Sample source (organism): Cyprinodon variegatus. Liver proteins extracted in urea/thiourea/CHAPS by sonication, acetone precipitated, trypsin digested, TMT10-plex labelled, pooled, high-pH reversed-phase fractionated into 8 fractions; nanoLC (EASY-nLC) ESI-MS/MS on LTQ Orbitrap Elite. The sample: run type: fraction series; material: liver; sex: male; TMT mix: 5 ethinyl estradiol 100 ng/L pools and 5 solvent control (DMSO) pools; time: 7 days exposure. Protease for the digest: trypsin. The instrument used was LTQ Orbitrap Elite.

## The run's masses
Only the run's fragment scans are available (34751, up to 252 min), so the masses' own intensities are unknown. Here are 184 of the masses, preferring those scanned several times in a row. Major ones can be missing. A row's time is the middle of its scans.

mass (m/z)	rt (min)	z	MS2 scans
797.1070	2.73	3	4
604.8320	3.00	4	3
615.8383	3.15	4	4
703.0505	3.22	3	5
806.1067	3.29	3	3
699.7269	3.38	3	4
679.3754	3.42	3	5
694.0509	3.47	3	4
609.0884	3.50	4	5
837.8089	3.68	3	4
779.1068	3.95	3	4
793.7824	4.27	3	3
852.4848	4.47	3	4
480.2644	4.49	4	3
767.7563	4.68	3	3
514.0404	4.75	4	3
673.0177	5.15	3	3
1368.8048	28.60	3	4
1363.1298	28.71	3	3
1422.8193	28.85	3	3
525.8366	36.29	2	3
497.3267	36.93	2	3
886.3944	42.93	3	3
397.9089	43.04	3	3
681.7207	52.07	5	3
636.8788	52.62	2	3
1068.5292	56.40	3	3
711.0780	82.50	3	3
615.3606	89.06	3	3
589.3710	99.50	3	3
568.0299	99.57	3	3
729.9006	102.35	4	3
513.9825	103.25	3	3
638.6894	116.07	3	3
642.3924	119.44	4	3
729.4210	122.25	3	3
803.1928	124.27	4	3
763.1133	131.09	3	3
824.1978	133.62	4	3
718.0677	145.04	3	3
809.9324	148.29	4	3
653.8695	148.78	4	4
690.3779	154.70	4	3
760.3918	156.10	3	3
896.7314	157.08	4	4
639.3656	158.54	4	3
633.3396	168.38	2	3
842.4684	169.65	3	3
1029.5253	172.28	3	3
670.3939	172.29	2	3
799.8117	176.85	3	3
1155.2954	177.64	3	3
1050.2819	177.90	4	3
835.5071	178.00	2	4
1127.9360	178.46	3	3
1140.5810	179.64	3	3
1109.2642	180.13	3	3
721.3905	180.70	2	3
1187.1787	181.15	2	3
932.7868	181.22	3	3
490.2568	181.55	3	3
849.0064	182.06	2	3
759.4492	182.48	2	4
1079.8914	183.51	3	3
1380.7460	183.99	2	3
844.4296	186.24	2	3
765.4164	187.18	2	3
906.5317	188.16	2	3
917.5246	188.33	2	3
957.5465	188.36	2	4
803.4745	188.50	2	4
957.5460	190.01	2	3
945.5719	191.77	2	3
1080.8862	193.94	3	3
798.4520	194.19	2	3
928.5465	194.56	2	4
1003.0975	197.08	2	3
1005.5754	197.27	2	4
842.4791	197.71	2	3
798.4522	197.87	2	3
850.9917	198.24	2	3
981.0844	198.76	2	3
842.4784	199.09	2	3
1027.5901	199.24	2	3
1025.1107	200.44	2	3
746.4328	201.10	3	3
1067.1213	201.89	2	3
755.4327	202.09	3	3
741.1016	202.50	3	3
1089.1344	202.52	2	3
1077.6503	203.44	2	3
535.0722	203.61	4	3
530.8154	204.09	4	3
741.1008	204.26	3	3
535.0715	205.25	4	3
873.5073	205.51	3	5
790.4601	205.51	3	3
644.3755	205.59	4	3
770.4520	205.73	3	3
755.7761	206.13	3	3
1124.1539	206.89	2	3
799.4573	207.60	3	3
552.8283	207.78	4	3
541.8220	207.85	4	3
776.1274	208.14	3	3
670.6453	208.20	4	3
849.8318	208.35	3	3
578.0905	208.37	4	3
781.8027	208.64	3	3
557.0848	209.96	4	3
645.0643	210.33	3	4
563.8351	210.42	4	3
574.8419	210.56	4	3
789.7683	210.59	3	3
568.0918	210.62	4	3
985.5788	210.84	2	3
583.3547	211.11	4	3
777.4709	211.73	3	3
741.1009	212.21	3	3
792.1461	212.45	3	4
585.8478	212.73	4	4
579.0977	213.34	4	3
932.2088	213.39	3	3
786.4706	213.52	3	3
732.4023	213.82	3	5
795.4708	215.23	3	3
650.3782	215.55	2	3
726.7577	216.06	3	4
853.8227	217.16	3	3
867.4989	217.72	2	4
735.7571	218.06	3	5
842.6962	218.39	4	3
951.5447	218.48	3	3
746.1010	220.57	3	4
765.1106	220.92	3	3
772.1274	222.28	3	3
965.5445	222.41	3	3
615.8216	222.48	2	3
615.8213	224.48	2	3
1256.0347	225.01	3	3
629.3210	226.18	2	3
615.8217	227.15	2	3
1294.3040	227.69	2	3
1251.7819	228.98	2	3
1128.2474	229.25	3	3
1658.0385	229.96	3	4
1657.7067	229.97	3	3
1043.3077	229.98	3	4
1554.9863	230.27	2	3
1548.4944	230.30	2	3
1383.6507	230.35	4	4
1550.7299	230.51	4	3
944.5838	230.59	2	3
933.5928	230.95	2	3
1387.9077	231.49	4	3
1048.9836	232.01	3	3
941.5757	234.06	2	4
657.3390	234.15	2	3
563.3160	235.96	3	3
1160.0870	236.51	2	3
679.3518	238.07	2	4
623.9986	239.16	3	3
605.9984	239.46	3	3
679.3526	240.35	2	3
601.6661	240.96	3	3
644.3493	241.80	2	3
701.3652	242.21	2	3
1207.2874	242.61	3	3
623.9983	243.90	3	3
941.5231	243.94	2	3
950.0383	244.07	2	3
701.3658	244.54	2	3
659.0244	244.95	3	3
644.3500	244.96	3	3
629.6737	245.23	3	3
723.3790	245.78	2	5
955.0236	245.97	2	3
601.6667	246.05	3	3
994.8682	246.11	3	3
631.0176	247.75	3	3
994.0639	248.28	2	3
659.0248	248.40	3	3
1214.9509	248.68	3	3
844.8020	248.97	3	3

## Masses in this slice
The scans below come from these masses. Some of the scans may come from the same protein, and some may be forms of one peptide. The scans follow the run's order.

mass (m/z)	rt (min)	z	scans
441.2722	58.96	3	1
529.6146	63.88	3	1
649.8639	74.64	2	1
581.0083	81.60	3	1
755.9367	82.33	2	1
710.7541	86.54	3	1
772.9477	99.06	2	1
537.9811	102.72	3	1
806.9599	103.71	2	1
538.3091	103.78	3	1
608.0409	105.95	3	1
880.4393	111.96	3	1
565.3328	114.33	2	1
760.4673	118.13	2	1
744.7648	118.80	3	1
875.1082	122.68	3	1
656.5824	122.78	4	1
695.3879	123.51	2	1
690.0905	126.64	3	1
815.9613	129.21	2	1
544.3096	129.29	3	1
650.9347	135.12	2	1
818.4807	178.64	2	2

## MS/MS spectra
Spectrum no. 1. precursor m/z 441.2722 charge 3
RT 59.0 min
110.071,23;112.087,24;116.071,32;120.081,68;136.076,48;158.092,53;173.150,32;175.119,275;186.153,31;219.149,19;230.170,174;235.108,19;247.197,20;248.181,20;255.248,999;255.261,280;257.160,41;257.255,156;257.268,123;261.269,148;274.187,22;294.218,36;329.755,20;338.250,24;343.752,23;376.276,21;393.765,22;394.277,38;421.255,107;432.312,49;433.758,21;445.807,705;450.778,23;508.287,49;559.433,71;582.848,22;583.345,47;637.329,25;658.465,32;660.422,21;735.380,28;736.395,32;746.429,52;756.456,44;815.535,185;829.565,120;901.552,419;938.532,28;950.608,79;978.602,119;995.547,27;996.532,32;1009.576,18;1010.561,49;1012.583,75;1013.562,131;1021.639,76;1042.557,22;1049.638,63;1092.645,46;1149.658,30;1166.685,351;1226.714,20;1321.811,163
Marked peaks:
175.119,y1
274.187,y2
421.255,y3
735.380,y6
294.218,b1(2+)
658.465,b2
393.765,b3(2+)
901.552,b4
158.092,y1-17
257.160,y2-17
559.433,a1
112.087,Imm-R-17
120.081,Imm-F
230.170,tag ion
Interpretation: [TMT6plex]-K[TMT6plex]AQDFVR (99%)
Looks chimeric with: [TMT6plex]-K[TMT6plex]VEYAVR, 3+, precursor 441.61. Ions: y4 508.287, y5 637.329, y6 736.395, b3 815.535, b4 978.602, b5 1049.638

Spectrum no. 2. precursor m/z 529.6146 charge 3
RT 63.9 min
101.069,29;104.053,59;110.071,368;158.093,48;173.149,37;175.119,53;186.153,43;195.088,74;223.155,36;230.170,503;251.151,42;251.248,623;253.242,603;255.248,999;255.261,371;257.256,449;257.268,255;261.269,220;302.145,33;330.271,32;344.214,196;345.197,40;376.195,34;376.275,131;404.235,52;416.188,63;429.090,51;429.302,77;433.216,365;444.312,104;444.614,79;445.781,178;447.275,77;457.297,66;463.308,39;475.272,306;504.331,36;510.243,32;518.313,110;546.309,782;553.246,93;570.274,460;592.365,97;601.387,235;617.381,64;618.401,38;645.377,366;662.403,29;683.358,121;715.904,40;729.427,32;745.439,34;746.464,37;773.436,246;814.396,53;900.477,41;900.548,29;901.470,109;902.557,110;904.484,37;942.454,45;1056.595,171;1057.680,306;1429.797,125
Marked peaks:
175.119,y1
376.195,y4
433.216,y5
570.274,y6
683.358,y7
814.396,y8
942.454,y9
404.235,b2
475.272,b3
546.309,b4
645.377,b5
773.436,b6
904.484,b7
158.093,y1-17
302.145,y3-17
416.188,y5-17
553.246,y6-17
447.275,a3
518.313,a4
617.381,a5
745.439,a6
104.053,Imm-M
110.071,Imm-H
230.170,tag ion
Interpretation: [TMT6plex]-SSAAVQMLHGGGSR (99%)

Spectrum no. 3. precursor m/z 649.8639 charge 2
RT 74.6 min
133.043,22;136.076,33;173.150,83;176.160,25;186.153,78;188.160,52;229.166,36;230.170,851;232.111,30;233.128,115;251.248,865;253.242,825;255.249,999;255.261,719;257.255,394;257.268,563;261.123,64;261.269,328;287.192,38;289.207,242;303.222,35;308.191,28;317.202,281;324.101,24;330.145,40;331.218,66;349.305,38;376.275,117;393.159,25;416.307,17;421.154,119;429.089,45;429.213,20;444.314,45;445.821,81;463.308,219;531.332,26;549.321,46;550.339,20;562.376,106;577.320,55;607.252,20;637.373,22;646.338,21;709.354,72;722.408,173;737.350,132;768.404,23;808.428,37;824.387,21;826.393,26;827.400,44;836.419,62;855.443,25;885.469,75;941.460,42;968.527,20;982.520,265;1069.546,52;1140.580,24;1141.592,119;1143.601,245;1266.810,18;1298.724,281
Marked peaks:
376.275,y1
463.308,y2
562.376,y3
722.408,y4
885.469,y5
982.520,y6
317.202,b1
577.320,b3
737.350,b4
836.419,b5
289.207,a1
549.321,a3
709.354,a4
808.428,a5
1298.724,p
133.043,Imm-C(cam)
136.076,Imm-Y
230.170,tag ion
Interpretation: [TMT6plex]-SPYC[Carbamidomethyl]VSK[TMT6plex] (99%)

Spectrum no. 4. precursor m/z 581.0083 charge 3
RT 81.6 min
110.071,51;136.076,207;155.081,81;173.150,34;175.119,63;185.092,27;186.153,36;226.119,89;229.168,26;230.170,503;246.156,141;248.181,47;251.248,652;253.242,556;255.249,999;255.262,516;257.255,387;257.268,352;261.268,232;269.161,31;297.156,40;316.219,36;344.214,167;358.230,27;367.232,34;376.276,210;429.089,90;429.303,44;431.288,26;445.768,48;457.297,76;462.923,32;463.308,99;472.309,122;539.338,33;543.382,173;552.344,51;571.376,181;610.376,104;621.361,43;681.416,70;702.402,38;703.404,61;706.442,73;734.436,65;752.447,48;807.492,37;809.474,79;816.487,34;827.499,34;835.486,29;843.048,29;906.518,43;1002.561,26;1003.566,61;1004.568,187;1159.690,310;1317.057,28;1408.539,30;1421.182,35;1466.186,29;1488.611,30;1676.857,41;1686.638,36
Marked peaks:
376.276,y1
463.308,y2
610.376,y3
681.416,y4
752.447,y5
809.474,y6
906.518,y7
472.309,b3
571.376,b4
734.436,b5
835.486,b6
543.382,a4
706.442,a5
807.492,a6
136.076,Imm-Y
230.170,tag ion
Interpretation: K[TMT6plex]GGVYTPGAAFSK[TMT6plex] (80%); alternatively [TMT6plex]-KGGVYTPGAAFSK[TMT6plex] (15%)

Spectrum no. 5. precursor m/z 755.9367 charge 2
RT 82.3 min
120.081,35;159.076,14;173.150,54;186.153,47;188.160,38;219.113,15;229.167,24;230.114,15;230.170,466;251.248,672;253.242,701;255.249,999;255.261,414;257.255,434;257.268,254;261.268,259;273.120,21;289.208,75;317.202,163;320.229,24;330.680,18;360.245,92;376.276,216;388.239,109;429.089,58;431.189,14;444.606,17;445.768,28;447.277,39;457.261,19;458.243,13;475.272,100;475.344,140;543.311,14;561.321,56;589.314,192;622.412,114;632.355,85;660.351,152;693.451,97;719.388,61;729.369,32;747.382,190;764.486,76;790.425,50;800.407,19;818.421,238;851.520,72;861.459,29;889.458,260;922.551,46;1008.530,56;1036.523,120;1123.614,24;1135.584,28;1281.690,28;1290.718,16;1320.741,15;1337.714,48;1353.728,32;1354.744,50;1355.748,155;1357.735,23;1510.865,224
Marked peaks:
376.276,y1
475.344,y2
622.412,y3
693.451,y4
764.486,y5
851.520,y6
922.551,y7
317.202,b1
388.239,b2
475.272,b3
589.314,b4
660.351,b5
747.382,b6
818.421,b7
889.458,b8
1036.523,b9
1135.584,b10
457.261,b3-18
729.369,b6-18
800.407,b7-18
289.208,a1
360.245,a2
447.277,a3
561.321,a4
632.355,a5
719.388,a6
790.425,a7
861.459,a8
1008.530,a9
1510.865,p
230.114,int. ASA
273.120,int. ASN
120.081,Imm-F
230.170,tag ion
Interpretation: [TMT6plex]-SASNASAAFVK[TMT6plex] (99%)

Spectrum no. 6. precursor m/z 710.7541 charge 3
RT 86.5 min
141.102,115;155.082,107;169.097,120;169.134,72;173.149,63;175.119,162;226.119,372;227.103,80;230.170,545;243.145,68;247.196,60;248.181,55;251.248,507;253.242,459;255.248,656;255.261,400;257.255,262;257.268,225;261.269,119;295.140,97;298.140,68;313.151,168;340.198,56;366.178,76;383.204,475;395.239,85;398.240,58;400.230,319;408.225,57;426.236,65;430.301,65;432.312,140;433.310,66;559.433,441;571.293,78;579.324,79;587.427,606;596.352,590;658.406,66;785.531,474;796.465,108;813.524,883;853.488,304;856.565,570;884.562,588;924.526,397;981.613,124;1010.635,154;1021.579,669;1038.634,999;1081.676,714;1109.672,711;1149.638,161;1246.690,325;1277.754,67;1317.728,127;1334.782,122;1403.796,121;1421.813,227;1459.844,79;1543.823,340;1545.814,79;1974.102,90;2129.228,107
Marked peaks:
175.119,y1
400.230,y3
596.352,y5
796.465,y7
853.488,y8
924.526,y9
1021.579,y10
1149.638,y12
1246.690,y13
1317.728,y14
1543.823,y16
587.427,b1
813.524,b3
884.562,b4
981.613,b5
1038.634,b6
1109.672,b7
1277.754,b9
1334.782,b10
1421.813,b11
383.204,y3-17
579.324,y5-17
1403.796,b11-18
559.433,a1
785.531,a3
856.565,a4
1010.635,a6
1081.676,a7
141.102,int. AP-28
155.082,int. PG
169.097,int. AP
226.119,int. PQ
227.103,int. PE
298.140,int. PEA
313.151,int. PAGS
426.236,int. PAGSL
230.170,tag ion
Interpretation: [TMT6plex]-K[TMT6plex]PEAPGAPAGSLPVPQR (99%)

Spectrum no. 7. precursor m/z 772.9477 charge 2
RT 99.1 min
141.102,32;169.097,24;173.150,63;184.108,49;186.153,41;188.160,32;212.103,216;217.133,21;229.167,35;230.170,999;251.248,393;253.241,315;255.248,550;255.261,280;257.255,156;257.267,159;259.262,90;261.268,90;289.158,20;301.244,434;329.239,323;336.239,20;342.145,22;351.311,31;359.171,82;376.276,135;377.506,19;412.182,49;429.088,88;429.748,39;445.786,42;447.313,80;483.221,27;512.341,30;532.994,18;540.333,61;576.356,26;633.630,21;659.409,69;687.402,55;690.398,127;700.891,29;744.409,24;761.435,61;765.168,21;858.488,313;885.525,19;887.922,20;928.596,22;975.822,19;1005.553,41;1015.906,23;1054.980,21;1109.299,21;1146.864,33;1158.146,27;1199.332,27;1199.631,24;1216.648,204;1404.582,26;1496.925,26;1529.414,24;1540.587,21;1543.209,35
Marked peaks:
376.276,y1
447.313,y2
576.356,y3
690.398,y4
761.435,y5
858.488,y6
429.748,y6(2+)
1005.553,y7
1216.648,y9
329.239,b1
540.333,b3
687.402,b4
744.409,y5-17
1199.631,y9-17
301.244,a1
512.341,a3
659.409,a4
359.171,int. PNF
412.182,int. PANE
483.221,int. PANEA
230.170,tag ion
Interpretation: [TMT6plex]-VPNFPANEAK[TMT6plex] (99%)

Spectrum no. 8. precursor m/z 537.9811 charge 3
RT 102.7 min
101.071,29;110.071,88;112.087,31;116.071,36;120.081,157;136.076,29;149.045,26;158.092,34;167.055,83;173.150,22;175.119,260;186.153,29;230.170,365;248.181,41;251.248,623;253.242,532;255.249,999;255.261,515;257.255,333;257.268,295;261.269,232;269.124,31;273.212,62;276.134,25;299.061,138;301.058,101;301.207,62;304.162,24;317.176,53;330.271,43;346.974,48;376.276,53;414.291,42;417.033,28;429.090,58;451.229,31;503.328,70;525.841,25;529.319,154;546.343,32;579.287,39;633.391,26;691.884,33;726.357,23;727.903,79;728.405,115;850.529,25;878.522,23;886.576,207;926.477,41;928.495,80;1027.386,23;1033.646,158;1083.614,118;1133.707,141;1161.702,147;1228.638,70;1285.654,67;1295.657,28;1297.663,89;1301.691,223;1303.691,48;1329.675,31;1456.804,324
Marked peaks:
175.119,y1
304.162,y2
451.229,y3
579.287,y4
726.357,y5
1083.614,y6
301.207,b1
414.291,b2
529.319,b3
886.576,b4
1033.646,b5
1161.702,b6
158.092,y1-17
273.212,a1
1133.707,a6
101.071,Imm-Q
112.087,Imm-R-17
120.081,Imm-F
230.170,tag ion
Interpretation: [TMT6plex]-ALDK[TMT6plex]FQFER (99%)

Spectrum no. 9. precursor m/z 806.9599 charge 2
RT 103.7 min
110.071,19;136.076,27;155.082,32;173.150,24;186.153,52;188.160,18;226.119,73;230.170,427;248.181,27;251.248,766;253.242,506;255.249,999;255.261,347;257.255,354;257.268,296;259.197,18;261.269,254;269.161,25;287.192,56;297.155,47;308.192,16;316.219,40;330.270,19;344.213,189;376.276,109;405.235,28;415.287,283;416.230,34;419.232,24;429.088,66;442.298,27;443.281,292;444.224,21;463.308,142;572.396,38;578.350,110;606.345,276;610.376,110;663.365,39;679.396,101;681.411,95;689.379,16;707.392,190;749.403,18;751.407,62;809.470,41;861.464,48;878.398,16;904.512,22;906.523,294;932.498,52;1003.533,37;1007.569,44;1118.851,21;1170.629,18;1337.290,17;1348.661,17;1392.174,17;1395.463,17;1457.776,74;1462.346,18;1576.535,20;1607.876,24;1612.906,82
Marked peaks:
376.276,y1
463.308,y2
610.376,y3
681.411,y4
809.470,y6
405.235,y6(2+)
906.523,y7
1007.569,y8
1170.629,y9
287.192,b1
344.213,b2
443.281,b3
606.345,b4
707.392,b5
861.464,b7
932.498,b8
1003.533,b9
689.379,b5-18
259.197,a1
316.219,a2
415.287,a3
578.350,a4
679.396,a5
904.512,a8
1612.906,p
226.119,int. PGA
297.155,int. PGAA
444.224,int. PGAAF
136.076,Imm-Y
230.170,tag ion
Interpretation: [TMT6plex]-GGVYTPGAAFSK[TMT6plex] (99%)

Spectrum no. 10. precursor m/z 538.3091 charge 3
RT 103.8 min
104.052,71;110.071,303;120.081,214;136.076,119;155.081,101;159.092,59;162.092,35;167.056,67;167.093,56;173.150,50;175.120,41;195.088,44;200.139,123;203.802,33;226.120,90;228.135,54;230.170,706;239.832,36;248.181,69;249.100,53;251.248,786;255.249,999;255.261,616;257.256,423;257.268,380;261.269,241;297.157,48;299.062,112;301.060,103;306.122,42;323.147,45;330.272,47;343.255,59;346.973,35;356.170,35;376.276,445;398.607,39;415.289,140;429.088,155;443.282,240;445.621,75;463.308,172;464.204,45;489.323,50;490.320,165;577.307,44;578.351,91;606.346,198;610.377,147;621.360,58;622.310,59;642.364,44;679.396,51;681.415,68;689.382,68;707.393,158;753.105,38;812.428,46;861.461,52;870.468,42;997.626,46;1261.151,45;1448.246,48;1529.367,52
The same neutral mass as scan 9, in a different charge state and at about the same time. The peaks in common include that scan's b3, b4, b5, b7, y1, y2, y3 and y4.
Marked peaks:
376.276,y1
463.308,y2
610.377,y3
681.415,y4
443.282,b3
606.346,b4
707.393,b5
861.461,b7
577.307,y9-17(2+)
689.382,b5-18
415.289,a3
578.351,a4
679.396,a5
226.120,int. PGA
297.157,int. PGAA
120.081,Imm-F
136.076,Imm-Y
230.170,tag ion
Interpretation: [TMT6plex]-GGVYTPGAAFSK[TMT6plex] (99%)

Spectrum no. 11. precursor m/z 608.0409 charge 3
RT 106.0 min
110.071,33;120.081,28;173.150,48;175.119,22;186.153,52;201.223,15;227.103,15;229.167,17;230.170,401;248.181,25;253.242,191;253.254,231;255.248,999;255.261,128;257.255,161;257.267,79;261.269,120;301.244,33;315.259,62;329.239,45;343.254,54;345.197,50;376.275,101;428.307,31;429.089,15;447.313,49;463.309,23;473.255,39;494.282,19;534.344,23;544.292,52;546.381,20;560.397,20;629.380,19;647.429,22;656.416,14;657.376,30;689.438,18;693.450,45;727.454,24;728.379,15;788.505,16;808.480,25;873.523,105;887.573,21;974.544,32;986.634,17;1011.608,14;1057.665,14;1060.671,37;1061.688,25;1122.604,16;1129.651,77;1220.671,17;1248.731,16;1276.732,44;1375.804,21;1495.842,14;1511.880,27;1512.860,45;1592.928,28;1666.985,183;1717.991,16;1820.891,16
Marked peaks:
376.275,y1
447.313,y2
546.381,y3
693.450,y4
808.480,y5
345.197,b1
473.255,b2
544.292,b3
657.376,b4
1276.732,b7
1375.804,b8
629.380,a4
1248.731,a7
120.081,Imm-F
230.170,tag ion
Interpretation: [TMT6plex]-DQAIK[TMT6plex]DFVAK[TMT6plex] (90%)

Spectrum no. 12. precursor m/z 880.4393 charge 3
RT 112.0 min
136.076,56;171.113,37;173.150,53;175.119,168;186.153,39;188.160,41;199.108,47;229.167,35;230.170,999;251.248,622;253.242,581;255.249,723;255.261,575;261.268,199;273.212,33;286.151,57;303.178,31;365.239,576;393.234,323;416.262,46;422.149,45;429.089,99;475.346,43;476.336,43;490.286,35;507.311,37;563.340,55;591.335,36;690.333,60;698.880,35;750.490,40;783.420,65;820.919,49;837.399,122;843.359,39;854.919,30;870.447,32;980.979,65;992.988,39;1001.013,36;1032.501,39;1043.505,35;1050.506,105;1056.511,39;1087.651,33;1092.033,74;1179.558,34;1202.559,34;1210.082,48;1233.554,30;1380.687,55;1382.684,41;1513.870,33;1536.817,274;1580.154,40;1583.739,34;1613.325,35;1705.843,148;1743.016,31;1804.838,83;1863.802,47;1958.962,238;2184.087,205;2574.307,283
Marked peaks:
175.119,y1
303.178,y2
416.262,y3
690.333,y5
837.399,y6
1050.506,y8
1179.558,y9
1536.817,y10
393.234,b1
490.286,b2
591.335,b3
286.151,y2-17
365.239,a1
563.340,a3
422.149,int. FNC[Carbamidomethyl]
136.076,Imm-Y
230.170,tag ion
Interpretation: [TMT6plex]-YPTM[Oxidation]YSDK[TMT6plex]ENVFNC[Carbamidomethyl]IQR (99%)

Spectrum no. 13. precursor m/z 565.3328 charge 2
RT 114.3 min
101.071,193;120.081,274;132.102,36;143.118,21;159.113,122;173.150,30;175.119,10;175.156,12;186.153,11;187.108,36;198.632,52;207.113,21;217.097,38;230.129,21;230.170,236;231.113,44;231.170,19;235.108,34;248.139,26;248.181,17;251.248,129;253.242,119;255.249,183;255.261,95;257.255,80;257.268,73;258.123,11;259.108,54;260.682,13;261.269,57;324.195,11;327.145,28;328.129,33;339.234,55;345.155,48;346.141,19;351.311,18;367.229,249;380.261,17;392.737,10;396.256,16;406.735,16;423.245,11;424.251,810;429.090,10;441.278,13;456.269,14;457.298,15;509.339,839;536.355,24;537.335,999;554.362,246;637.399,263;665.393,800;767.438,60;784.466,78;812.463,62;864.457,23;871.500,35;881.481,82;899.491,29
Marked peaks:
132.102,y1
231.170,y2
367.229,b1
424.251,b2
537.335,b3
665.393,b4
812.463,b5
406.735,b5(2+)
899.491,b6
324.195,b4-18(2+)
881.481,b6-18
339.234,a1
396.256,a2
509.339,a3
637.399,a4
784.466,a5
871.500,a6
159.113,int. SV-28
187.108,int. SV
207.113,int. FS-28
217.097,int. FS-18
235.108,int. FS
101.071,Imm-Q
120.081,Imm-F
230.170,tag ion
Interpretation: [TMT6plex]-HGIQFSVI (99%)

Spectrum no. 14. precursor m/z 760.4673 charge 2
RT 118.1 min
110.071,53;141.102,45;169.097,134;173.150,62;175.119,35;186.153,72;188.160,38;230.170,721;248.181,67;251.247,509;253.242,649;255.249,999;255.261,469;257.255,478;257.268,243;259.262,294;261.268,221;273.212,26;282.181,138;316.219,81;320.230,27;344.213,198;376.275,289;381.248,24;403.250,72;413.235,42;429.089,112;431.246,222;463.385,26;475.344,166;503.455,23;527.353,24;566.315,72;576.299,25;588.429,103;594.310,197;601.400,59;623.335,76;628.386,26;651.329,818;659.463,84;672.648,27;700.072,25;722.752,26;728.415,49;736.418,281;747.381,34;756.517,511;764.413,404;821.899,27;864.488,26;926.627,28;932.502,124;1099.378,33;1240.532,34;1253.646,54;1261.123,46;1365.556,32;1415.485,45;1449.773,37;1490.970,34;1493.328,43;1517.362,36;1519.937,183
Marked peaks:
376.275,y1
475.344,y2
588.429,y3
659.463,y4
756.517,y5
926.627,y7
344.213,b1
431.246,b2
594.310,b3
651.329,b4
764.413,b5
932.502,b7
413.235,b2-18
576.299,b3-18
747.381,b5-17
316.219,a1
403.250,a2
566.315,a3
623.335,a4
736.418,a5
282.181,int. IPA
381.248,int. PAIV
230.170,tag ion
Interpretation: [TMT6plex]-NSYGIPAIVK[TMT6plex] (99%)

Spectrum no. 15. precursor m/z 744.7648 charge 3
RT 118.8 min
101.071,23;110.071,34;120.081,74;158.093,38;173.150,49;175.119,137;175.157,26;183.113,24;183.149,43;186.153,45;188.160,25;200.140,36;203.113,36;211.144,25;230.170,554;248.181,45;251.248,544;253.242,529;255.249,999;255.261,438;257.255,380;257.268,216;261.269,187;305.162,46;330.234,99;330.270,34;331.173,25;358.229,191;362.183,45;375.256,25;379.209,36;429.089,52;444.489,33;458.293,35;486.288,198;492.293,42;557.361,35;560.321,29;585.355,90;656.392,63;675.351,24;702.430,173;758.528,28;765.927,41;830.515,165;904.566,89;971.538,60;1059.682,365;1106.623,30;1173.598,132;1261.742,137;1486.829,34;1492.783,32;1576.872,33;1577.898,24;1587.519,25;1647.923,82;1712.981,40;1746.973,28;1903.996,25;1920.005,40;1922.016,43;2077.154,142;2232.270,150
Marked peaks:
175.119,y1
379.209,y3
492.293,y4
702.430,y6
1059.682,y7
1261.742,y9
1647.923,y13
358.229,b1
486.288,b2
585.355,b3
656.392,b4
971.538,b7
1173.598,b9
765.927,b10(2+)
158.093,y1-17
305.162,y2-17
362.183,y3-17
330.234,a1
458.293,a2
557.361,a3
2232.270,p
560.321,int. SDK[TMT6plex]
675.351,int. DSDK[TMT6plex]
101.071,Imm-Q
120.081,Imm-F
230.170,tag ion
Interpretation: [TMT6plex]-QQVASLDSDK[TMT6plex]PILGFR (99%)

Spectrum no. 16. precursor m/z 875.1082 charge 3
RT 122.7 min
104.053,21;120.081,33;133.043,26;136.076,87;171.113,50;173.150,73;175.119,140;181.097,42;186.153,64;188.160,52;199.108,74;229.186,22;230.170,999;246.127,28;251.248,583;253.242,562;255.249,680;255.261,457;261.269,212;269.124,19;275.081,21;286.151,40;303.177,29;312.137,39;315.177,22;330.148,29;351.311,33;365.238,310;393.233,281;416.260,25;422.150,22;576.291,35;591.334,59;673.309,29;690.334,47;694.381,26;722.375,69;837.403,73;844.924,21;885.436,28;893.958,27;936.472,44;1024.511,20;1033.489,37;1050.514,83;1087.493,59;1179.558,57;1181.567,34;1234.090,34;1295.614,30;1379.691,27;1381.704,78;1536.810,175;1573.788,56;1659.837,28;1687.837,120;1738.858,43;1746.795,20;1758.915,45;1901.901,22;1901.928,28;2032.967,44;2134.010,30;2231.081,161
Against scan 12, the neutral mass is about 15.99 Da lighter. Recurring here: that scan's y1, y2, y3, y5, y6, y8, y9 and y10.
Marked peaks:
175.119,y1
303.177,y2
416.260,y3
576.291,y4
690.334,y5
837.403,y6
936.472,y7
1050.514,y8
1179.558,y9
1536.810,y10
1738.858,y12
1901.928,y13
2032.967,y14
2134.010,y15
2231.081,y16
393.233,b1
591.334,b3
722.375,b4
885.436,b5
1087.493,b7
1573.788,b9
1687.837,b10
893.958,b11(2+)
1024.511,b13(2+)
286.151,y2-17
673.309,y5-17
1033.489,y8-17
365.238,a1
694.381,a4
1659.837,a10
312.137,int. PTM-18
330.148,int. PTM
422.150,int. FNC[Carbamidomethyl]
104.053,Imm-M
120.081,Imm-F
133.043,Imm-C(cam)
136.076,Imm-Y
230.170,tag ion
Interpretation: [TMT6plex]-YPTMYSDK[TMT6plex]ENVFNC[Carbamidomethyl]IQR (99%)

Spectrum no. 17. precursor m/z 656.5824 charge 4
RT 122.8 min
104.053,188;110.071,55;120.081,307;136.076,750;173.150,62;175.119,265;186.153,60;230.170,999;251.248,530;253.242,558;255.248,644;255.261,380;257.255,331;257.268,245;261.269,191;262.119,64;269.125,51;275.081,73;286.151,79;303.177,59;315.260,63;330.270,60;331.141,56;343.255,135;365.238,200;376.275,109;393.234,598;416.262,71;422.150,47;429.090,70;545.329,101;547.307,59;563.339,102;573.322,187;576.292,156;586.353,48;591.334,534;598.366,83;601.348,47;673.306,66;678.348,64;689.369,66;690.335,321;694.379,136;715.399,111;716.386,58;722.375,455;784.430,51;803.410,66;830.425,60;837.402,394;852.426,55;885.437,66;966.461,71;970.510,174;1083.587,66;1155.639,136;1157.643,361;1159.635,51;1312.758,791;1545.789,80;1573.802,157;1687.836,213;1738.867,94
Same neutral mass as scan 16, at another charge and at about the same time. The peaks in common include scan 16's b10, y1, y2, y3, y4, y5, y6 and y12.
Marked peaks:
175.119,y1
303.177,y2
416.262,y3
576.292,y4
690.335,y5
837.402,y6
1738.867,y12
393.234,b1
591.334,b3
722.375,b4
885.437,b5
1573.802,b9
1687.836,b10
286.151,y2-17
673.306,y5-17
573.322,b3-18
365.238,a1
563.339,a3
694.379,a4
262.119,int. FN
275.081,int. NC[Carbamidomethyl]
422.150,int. FNC[Carbamidomethyl]
601.348,int. K[TMT6plex]EN
689.369,int. SDK[TMT6plex]E
104.053,Imm-M
120.081,Imm-F
136.076,Imm-Y
230.170,tag ion
Interpretation: [TMT6plex]-YPTMYSDK[TMT6plex]ENVFNC[Carbamidomethyl]IQR (99%)

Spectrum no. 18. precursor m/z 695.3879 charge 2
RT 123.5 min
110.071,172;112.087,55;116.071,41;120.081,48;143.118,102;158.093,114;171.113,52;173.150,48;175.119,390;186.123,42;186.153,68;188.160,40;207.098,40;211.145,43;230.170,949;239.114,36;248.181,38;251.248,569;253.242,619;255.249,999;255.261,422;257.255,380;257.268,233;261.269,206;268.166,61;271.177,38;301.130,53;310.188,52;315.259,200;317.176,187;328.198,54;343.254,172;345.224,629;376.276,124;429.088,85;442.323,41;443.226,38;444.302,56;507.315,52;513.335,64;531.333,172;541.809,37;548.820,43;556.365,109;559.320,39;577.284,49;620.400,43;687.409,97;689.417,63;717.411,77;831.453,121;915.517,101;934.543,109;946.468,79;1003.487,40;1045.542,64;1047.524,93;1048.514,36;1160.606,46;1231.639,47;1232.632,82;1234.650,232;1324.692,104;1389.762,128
Marked peaks:
175.119,y1
345.224,y3
559.320,y5
946.468,y8
1047.524,y9
343.254,b1
444.302,b2
531.333,b3
717.411,b4
831.453,b5
1045.542,b7
158.093,y1-17
271.177,y2-17
328.198,y3-17
443.226,y4-17
315.259,a1
689.417,a4
1389.762,p
112.087,Imm-R-17
230.170,tag ion
Interpretation: [TMT6plex]-ITSWNVDGLR (99%)

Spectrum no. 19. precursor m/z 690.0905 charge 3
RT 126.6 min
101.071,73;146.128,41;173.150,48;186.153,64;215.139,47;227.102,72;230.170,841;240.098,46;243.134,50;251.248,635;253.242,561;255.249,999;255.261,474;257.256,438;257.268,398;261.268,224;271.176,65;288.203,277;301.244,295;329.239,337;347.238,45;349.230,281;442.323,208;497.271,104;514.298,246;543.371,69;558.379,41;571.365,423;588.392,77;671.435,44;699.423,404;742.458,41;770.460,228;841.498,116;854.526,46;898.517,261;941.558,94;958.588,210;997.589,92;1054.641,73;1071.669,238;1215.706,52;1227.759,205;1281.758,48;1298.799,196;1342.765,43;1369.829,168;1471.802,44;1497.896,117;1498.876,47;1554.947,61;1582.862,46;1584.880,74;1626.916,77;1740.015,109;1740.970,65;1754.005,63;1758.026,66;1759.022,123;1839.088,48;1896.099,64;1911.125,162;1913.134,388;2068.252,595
Marked peaks:
288.203,y2
514.298,y4
958.588,y6
1071.669,y7
1227.759,y9
1298.799,y10
1369.829,y11
1497.896,y12
1740.015,y14
329.239,b1
442.323,b2
571.365,b3
699.423,b4
770.460,b5
841.498,b6
898.517,b7
997.589,b8
1554.947,b11
271.176,y2-17
497.271,y4-17
854.526,y5-17
941.558,y6-17
1054.641,y7-17
301.244,a1
543.371,a3
2068.252,p
558.379,int. LSK[TMT6plex]
101.071,Imm-Q
230.170,tag ion
Interpretation: [TMT6plex]-VLEQAAGVLSK[TMT6plex]PELR (99%)

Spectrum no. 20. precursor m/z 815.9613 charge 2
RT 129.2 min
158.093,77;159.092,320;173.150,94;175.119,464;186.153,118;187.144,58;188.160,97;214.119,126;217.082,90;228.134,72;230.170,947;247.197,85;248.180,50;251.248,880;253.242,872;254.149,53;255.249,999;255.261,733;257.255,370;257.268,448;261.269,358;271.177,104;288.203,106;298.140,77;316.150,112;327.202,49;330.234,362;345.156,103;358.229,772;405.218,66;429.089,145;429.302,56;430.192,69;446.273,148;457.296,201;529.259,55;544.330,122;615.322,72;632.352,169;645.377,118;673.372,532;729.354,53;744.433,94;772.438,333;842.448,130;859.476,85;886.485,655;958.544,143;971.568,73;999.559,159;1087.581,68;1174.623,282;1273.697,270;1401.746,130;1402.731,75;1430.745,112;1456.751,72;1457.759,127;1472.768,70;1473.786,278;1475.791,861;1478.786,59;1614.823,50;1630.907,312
Marked peaks:
175.119,y1
288.203,y2
446.273,y4
632.352,y5
859.476,y7
958.544,y8
1087.581,y9
1174.623,y10
1273.697,y11
358.229,b1
457.296,b2
544.330,b3
673.372,b4
772.438,b5
886.485,b6
999.559,b7
158.093,y1-17
271.177,y2-17
615.322,y5-17
842.448,y7-17
330.234,a1
429.302,a2
645.377,a4
971.568,a7
1630.907,p
298.140,int. VSE-18
316.150,int. VSE
327.202,int. VNL
345.156,int. WGT
430.192,int. SEVN
159.092,Imm-W
230.170,tag ion
Interpretation: [TMT6plex]-QVSEVNLWGTIR (99%)

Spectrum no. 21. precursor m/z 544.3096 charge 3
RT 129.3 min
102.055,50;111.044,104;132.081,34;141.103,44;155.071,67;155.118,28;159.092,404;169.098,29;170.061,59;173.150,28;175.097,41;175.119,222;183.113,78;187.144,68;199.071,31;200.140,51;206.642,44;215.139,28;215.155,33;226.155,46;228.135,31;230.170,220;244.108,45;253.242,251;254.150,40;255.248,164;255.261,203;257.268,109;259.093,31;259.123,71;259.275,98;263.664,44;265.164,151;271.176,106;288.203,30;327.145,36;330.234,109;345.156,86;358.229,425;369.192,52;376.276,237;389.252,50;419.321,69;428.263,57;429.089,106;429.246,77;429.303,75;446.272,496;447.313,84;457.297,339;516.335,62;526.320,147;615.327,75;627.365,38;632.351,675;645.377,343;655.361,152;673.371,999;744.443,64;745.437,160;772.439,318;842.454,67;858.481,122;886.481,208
The same neutral mass as scan 20, in a different charge state and at about the same time. Shared peaks include scan 20's b2, b4, b5, b6, y1, y2, y4 and y5.
Marked peaks:
175.119,y1
288.203,y2
389.252,y3
446.272,y4
632.351,y5
745.437,y6
358.229,b1
457.297,b2
673.371,b4
772.439,b5
886.481,b6
271.176,y2-17
428.263,y4-18
429.246,y4-17
615.327,y5-17
842.454,y7-17
526.320,b3-18
655.361,b4-18
330.234,a1
429.303,a2
516.335,a3
645.377,a4
744.443,a5
187.144,int. TI-28
200.140,int. NL-28
215.139,int. TI
228.135,int. NL
244.108,int. WG
327.145,int. WGT-18
345.156,int. WGT
102.055,Imm-E
159.092,Imm-W
230.170,tag ion
Interpretation: [TMT6plex]-QVSEVNLWGTIR (99%)

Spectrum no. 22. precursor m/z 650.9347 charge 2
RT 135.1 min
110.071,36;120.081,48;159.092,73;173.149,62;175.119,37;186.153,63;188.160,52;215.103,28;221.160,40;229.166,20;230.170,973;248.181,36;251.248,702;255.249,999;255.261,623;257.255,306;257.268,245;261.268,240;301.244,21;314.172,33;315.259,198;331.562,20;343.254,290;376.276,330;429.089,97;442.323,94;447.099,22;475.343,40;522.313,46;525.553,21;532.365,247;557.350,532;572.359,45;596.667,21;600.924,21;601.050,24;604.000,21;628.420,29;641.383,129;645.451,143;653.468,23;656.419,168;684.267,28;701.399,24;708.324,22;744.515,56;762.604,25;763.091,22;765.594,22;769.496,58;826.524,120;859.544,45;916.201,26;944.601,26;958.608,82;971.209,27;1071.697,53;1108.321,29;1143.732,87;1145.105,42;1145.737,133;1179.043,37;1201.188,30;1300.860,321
Marked peaks:
376.276,y1
475.343,y2
532.365,y3
645.451,y4
744.515,y5
859.544,y6
958.608,y7
343.254,b1
442.323,b2
557.350,b3
656.419,b4
769.496,b5
826.524,b6
628.420,y4-17
315.259,a1
1300.860,p
314.172,int. VDV
230.170,tag ion
Interpretation: [TMT6plex]-IVDVLGVK[TMT6plex] (99%)

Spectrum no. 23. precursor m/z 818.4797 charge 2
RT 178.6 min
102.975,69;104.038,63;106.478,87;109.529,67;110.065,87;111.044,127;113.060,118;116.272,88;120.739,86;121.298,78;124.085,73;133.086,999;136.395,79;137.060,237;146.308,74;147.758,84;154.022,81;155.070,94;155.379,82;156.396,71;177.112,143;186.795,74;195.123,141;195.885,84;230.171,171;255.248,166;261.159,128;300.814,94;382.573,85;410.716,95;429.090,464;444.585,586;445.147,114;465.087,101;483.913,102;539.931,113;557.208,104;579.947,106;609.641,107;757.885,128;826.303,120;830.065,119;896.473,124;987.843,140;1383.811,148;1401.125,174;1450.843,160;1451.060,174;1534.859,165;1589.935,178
Marked peaks: none
Interpretation: unidentified

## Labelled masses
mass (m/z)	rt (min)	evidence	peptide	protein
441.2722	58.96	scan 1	[TMT6plex]-K[TMT6plex]AQDFVR	Glucagon a (A0A3Q2GHH2)
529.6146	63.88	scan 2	[TMT6plex]-SSAAVQMLHGGGSR	Carnitine O-acetyltransferase (A0A3Q2CZ23)
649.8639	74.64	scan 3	[TMT6plex]-SPYC[Carbamidomethyl]VSK[TMT6plex]	3-hydroxybutyrate dehydrogenase, type 1 (A0A3Q2ECZ2)
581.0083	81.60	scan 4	K[TMT6plex]GGVYTPGAAFSK[TMT6plex] (site uncertain)	Saccharopine dehydrogenase-like oxidoreductase (A0A3Q2GFU3)
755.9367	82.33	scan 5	[TMT6plex]-SASNASAAFVK[TMT6plex]	Carnitine O-acetyltransferase (A0A3Q2CZ23)
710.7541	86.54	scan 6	[TMT6plex]-K[TMT6plex]PEAPGAPAGSLPVPQR	Carnitine O-acetyltransferase (A0A3Q2CZ23)
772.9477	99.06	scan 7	[TMT6plex]-VPNFPANEAK[TMT6plex]	Glutamine--tRNA ligase (A0A3Q2GI66)
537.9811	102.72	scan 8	[TMT6plex]-ALDK[TMT6plex]FQFER	Glutamine--tRNA ligase (A0A3Q2GI66)
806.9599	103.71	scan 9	[TMT6plex]-GGVYTPGAAFSK[TMT6plex]	Saccharopine dehydrogenase-like oxidoreductase (A0A3Q2GFU3)
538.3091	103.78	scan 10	[TMT6plex]-GGVYTPGAAFSK[TMT6plex]	Saccharopine dehydrogenase-like oxidoreductase (A0A3Q2GFU3)
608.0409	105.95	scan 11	[TMT6plex]-DQAIK[TMT6plex]DFVAK[TMT6plex]	Glucagon a (A0A3Q2GHH2)
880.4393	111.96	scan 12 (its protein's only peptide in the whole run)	[TMT6plex]-YPTM[Oxidation]YSDK[TMT6plex]ENVFNC[Carbamidomethyl]IQR	Glutathione S-transferase 3, mitochondrial (A0A3Q2DCQ5) (rests on one peptide)
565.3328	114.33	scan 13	[TMT6plex]-HGIQFSVI	Saccharopine dehydrogenase-like oxidoreductase (A0A3Q2GFU3)
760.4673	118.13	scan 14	[TMT6plex]-NSYGIPAIVK[TMT6plex]	Junction plakoglobin a (A0A3Q2EG32)
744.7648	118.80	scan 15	[TMT6plex]-QQVASLDSDK[TMT6plex]PILGFR	NudC domain-containing protein 1 (A0A3Q2GLS4)
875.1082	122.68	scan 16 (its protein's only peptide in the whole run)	[TMT6plex]-YPTMYSDK[TMT6plex]ENVFNC[Carbamidomethyl]IQR	Glutathione S-transferase 3, mitochondrial (A0A3Q2DCQ5) (rests on one peptide)
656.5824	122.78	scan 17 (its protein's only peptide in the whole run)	[TMT6plex]-YPTMYSDK[TMT6plex]ENVFNC[Carbamidomethyl]IQR	Glutathione S-transferase 3, mitochondrial (A0A3Q2DCQ5) (rests on one peptide)
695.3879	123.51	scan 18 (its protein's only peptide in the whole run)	[TMT6plex]-ITSWNVDGLR	exodeoxyribonuclease III (A0A3Q2EI26) (rests on one peptide)
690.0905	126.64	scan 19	[TMT6plex]-VLEQAAGVLSK[TMT6plex]PELR	Saccharopine dehydrogenase-like oxidoreductase (A0A3Q2GFU3)
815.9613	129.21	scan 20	[TMT6plex]-QVSEVNLWGTIR	3-hydroxybutyrate dehydrogenase, type 1 (A0A3Q2ECZ2)
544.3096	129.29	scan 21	[TMT6plex]-QVSEVNLWGTIR	3-hydroxybutyrate dehydrogenase, type 1 (A0A3Q2ECZ2)
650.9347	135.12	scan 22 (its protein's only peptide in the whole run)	[TMT6plex]-IVDVLGVK[TMT6plex]	cAMP-dependent protein kinase type II-alpha regulatory subunit (A0A3Q2E0X9) (rests on one peptide)
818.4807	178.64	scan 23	unknown	-

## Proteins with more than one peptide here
- Scans 1 and 11: 2 peptides of Glucagon a (A0A3Q2GHH2). These scans cover residues 79-85 and 115-124 of its 188 residues.
- Scans 2, 5 and 6: 3 peptides of Carnitine O-acetyltransferase (A0A3Q2CZ23). These scans cover residues 311-324, 373-389 and 479-489 of its 635 residues.
- Scans 3, 20 and 21: 2 peptides of 3-hydroxybutyrate dehydrogenase, type 1 (A0A3Q2ECZ2). These scans cover residues 182-193 and 225-231 of its 361 residues.
- Scans 4, 9, 10, 13 and 19: 4 peptides of Saccharopine dehydrogenase-like oxidoreductase (A0A3Q2GFU3). These scans cover residues 58-72, 395-407 and 417-424 of its 424 residues.
- Scans 7 and 8: 2 peptides of Glutamine--tRNA ligase (A0A3Q2GI66). These scans cover residues 593-602 and 738-746 of its 776 residues.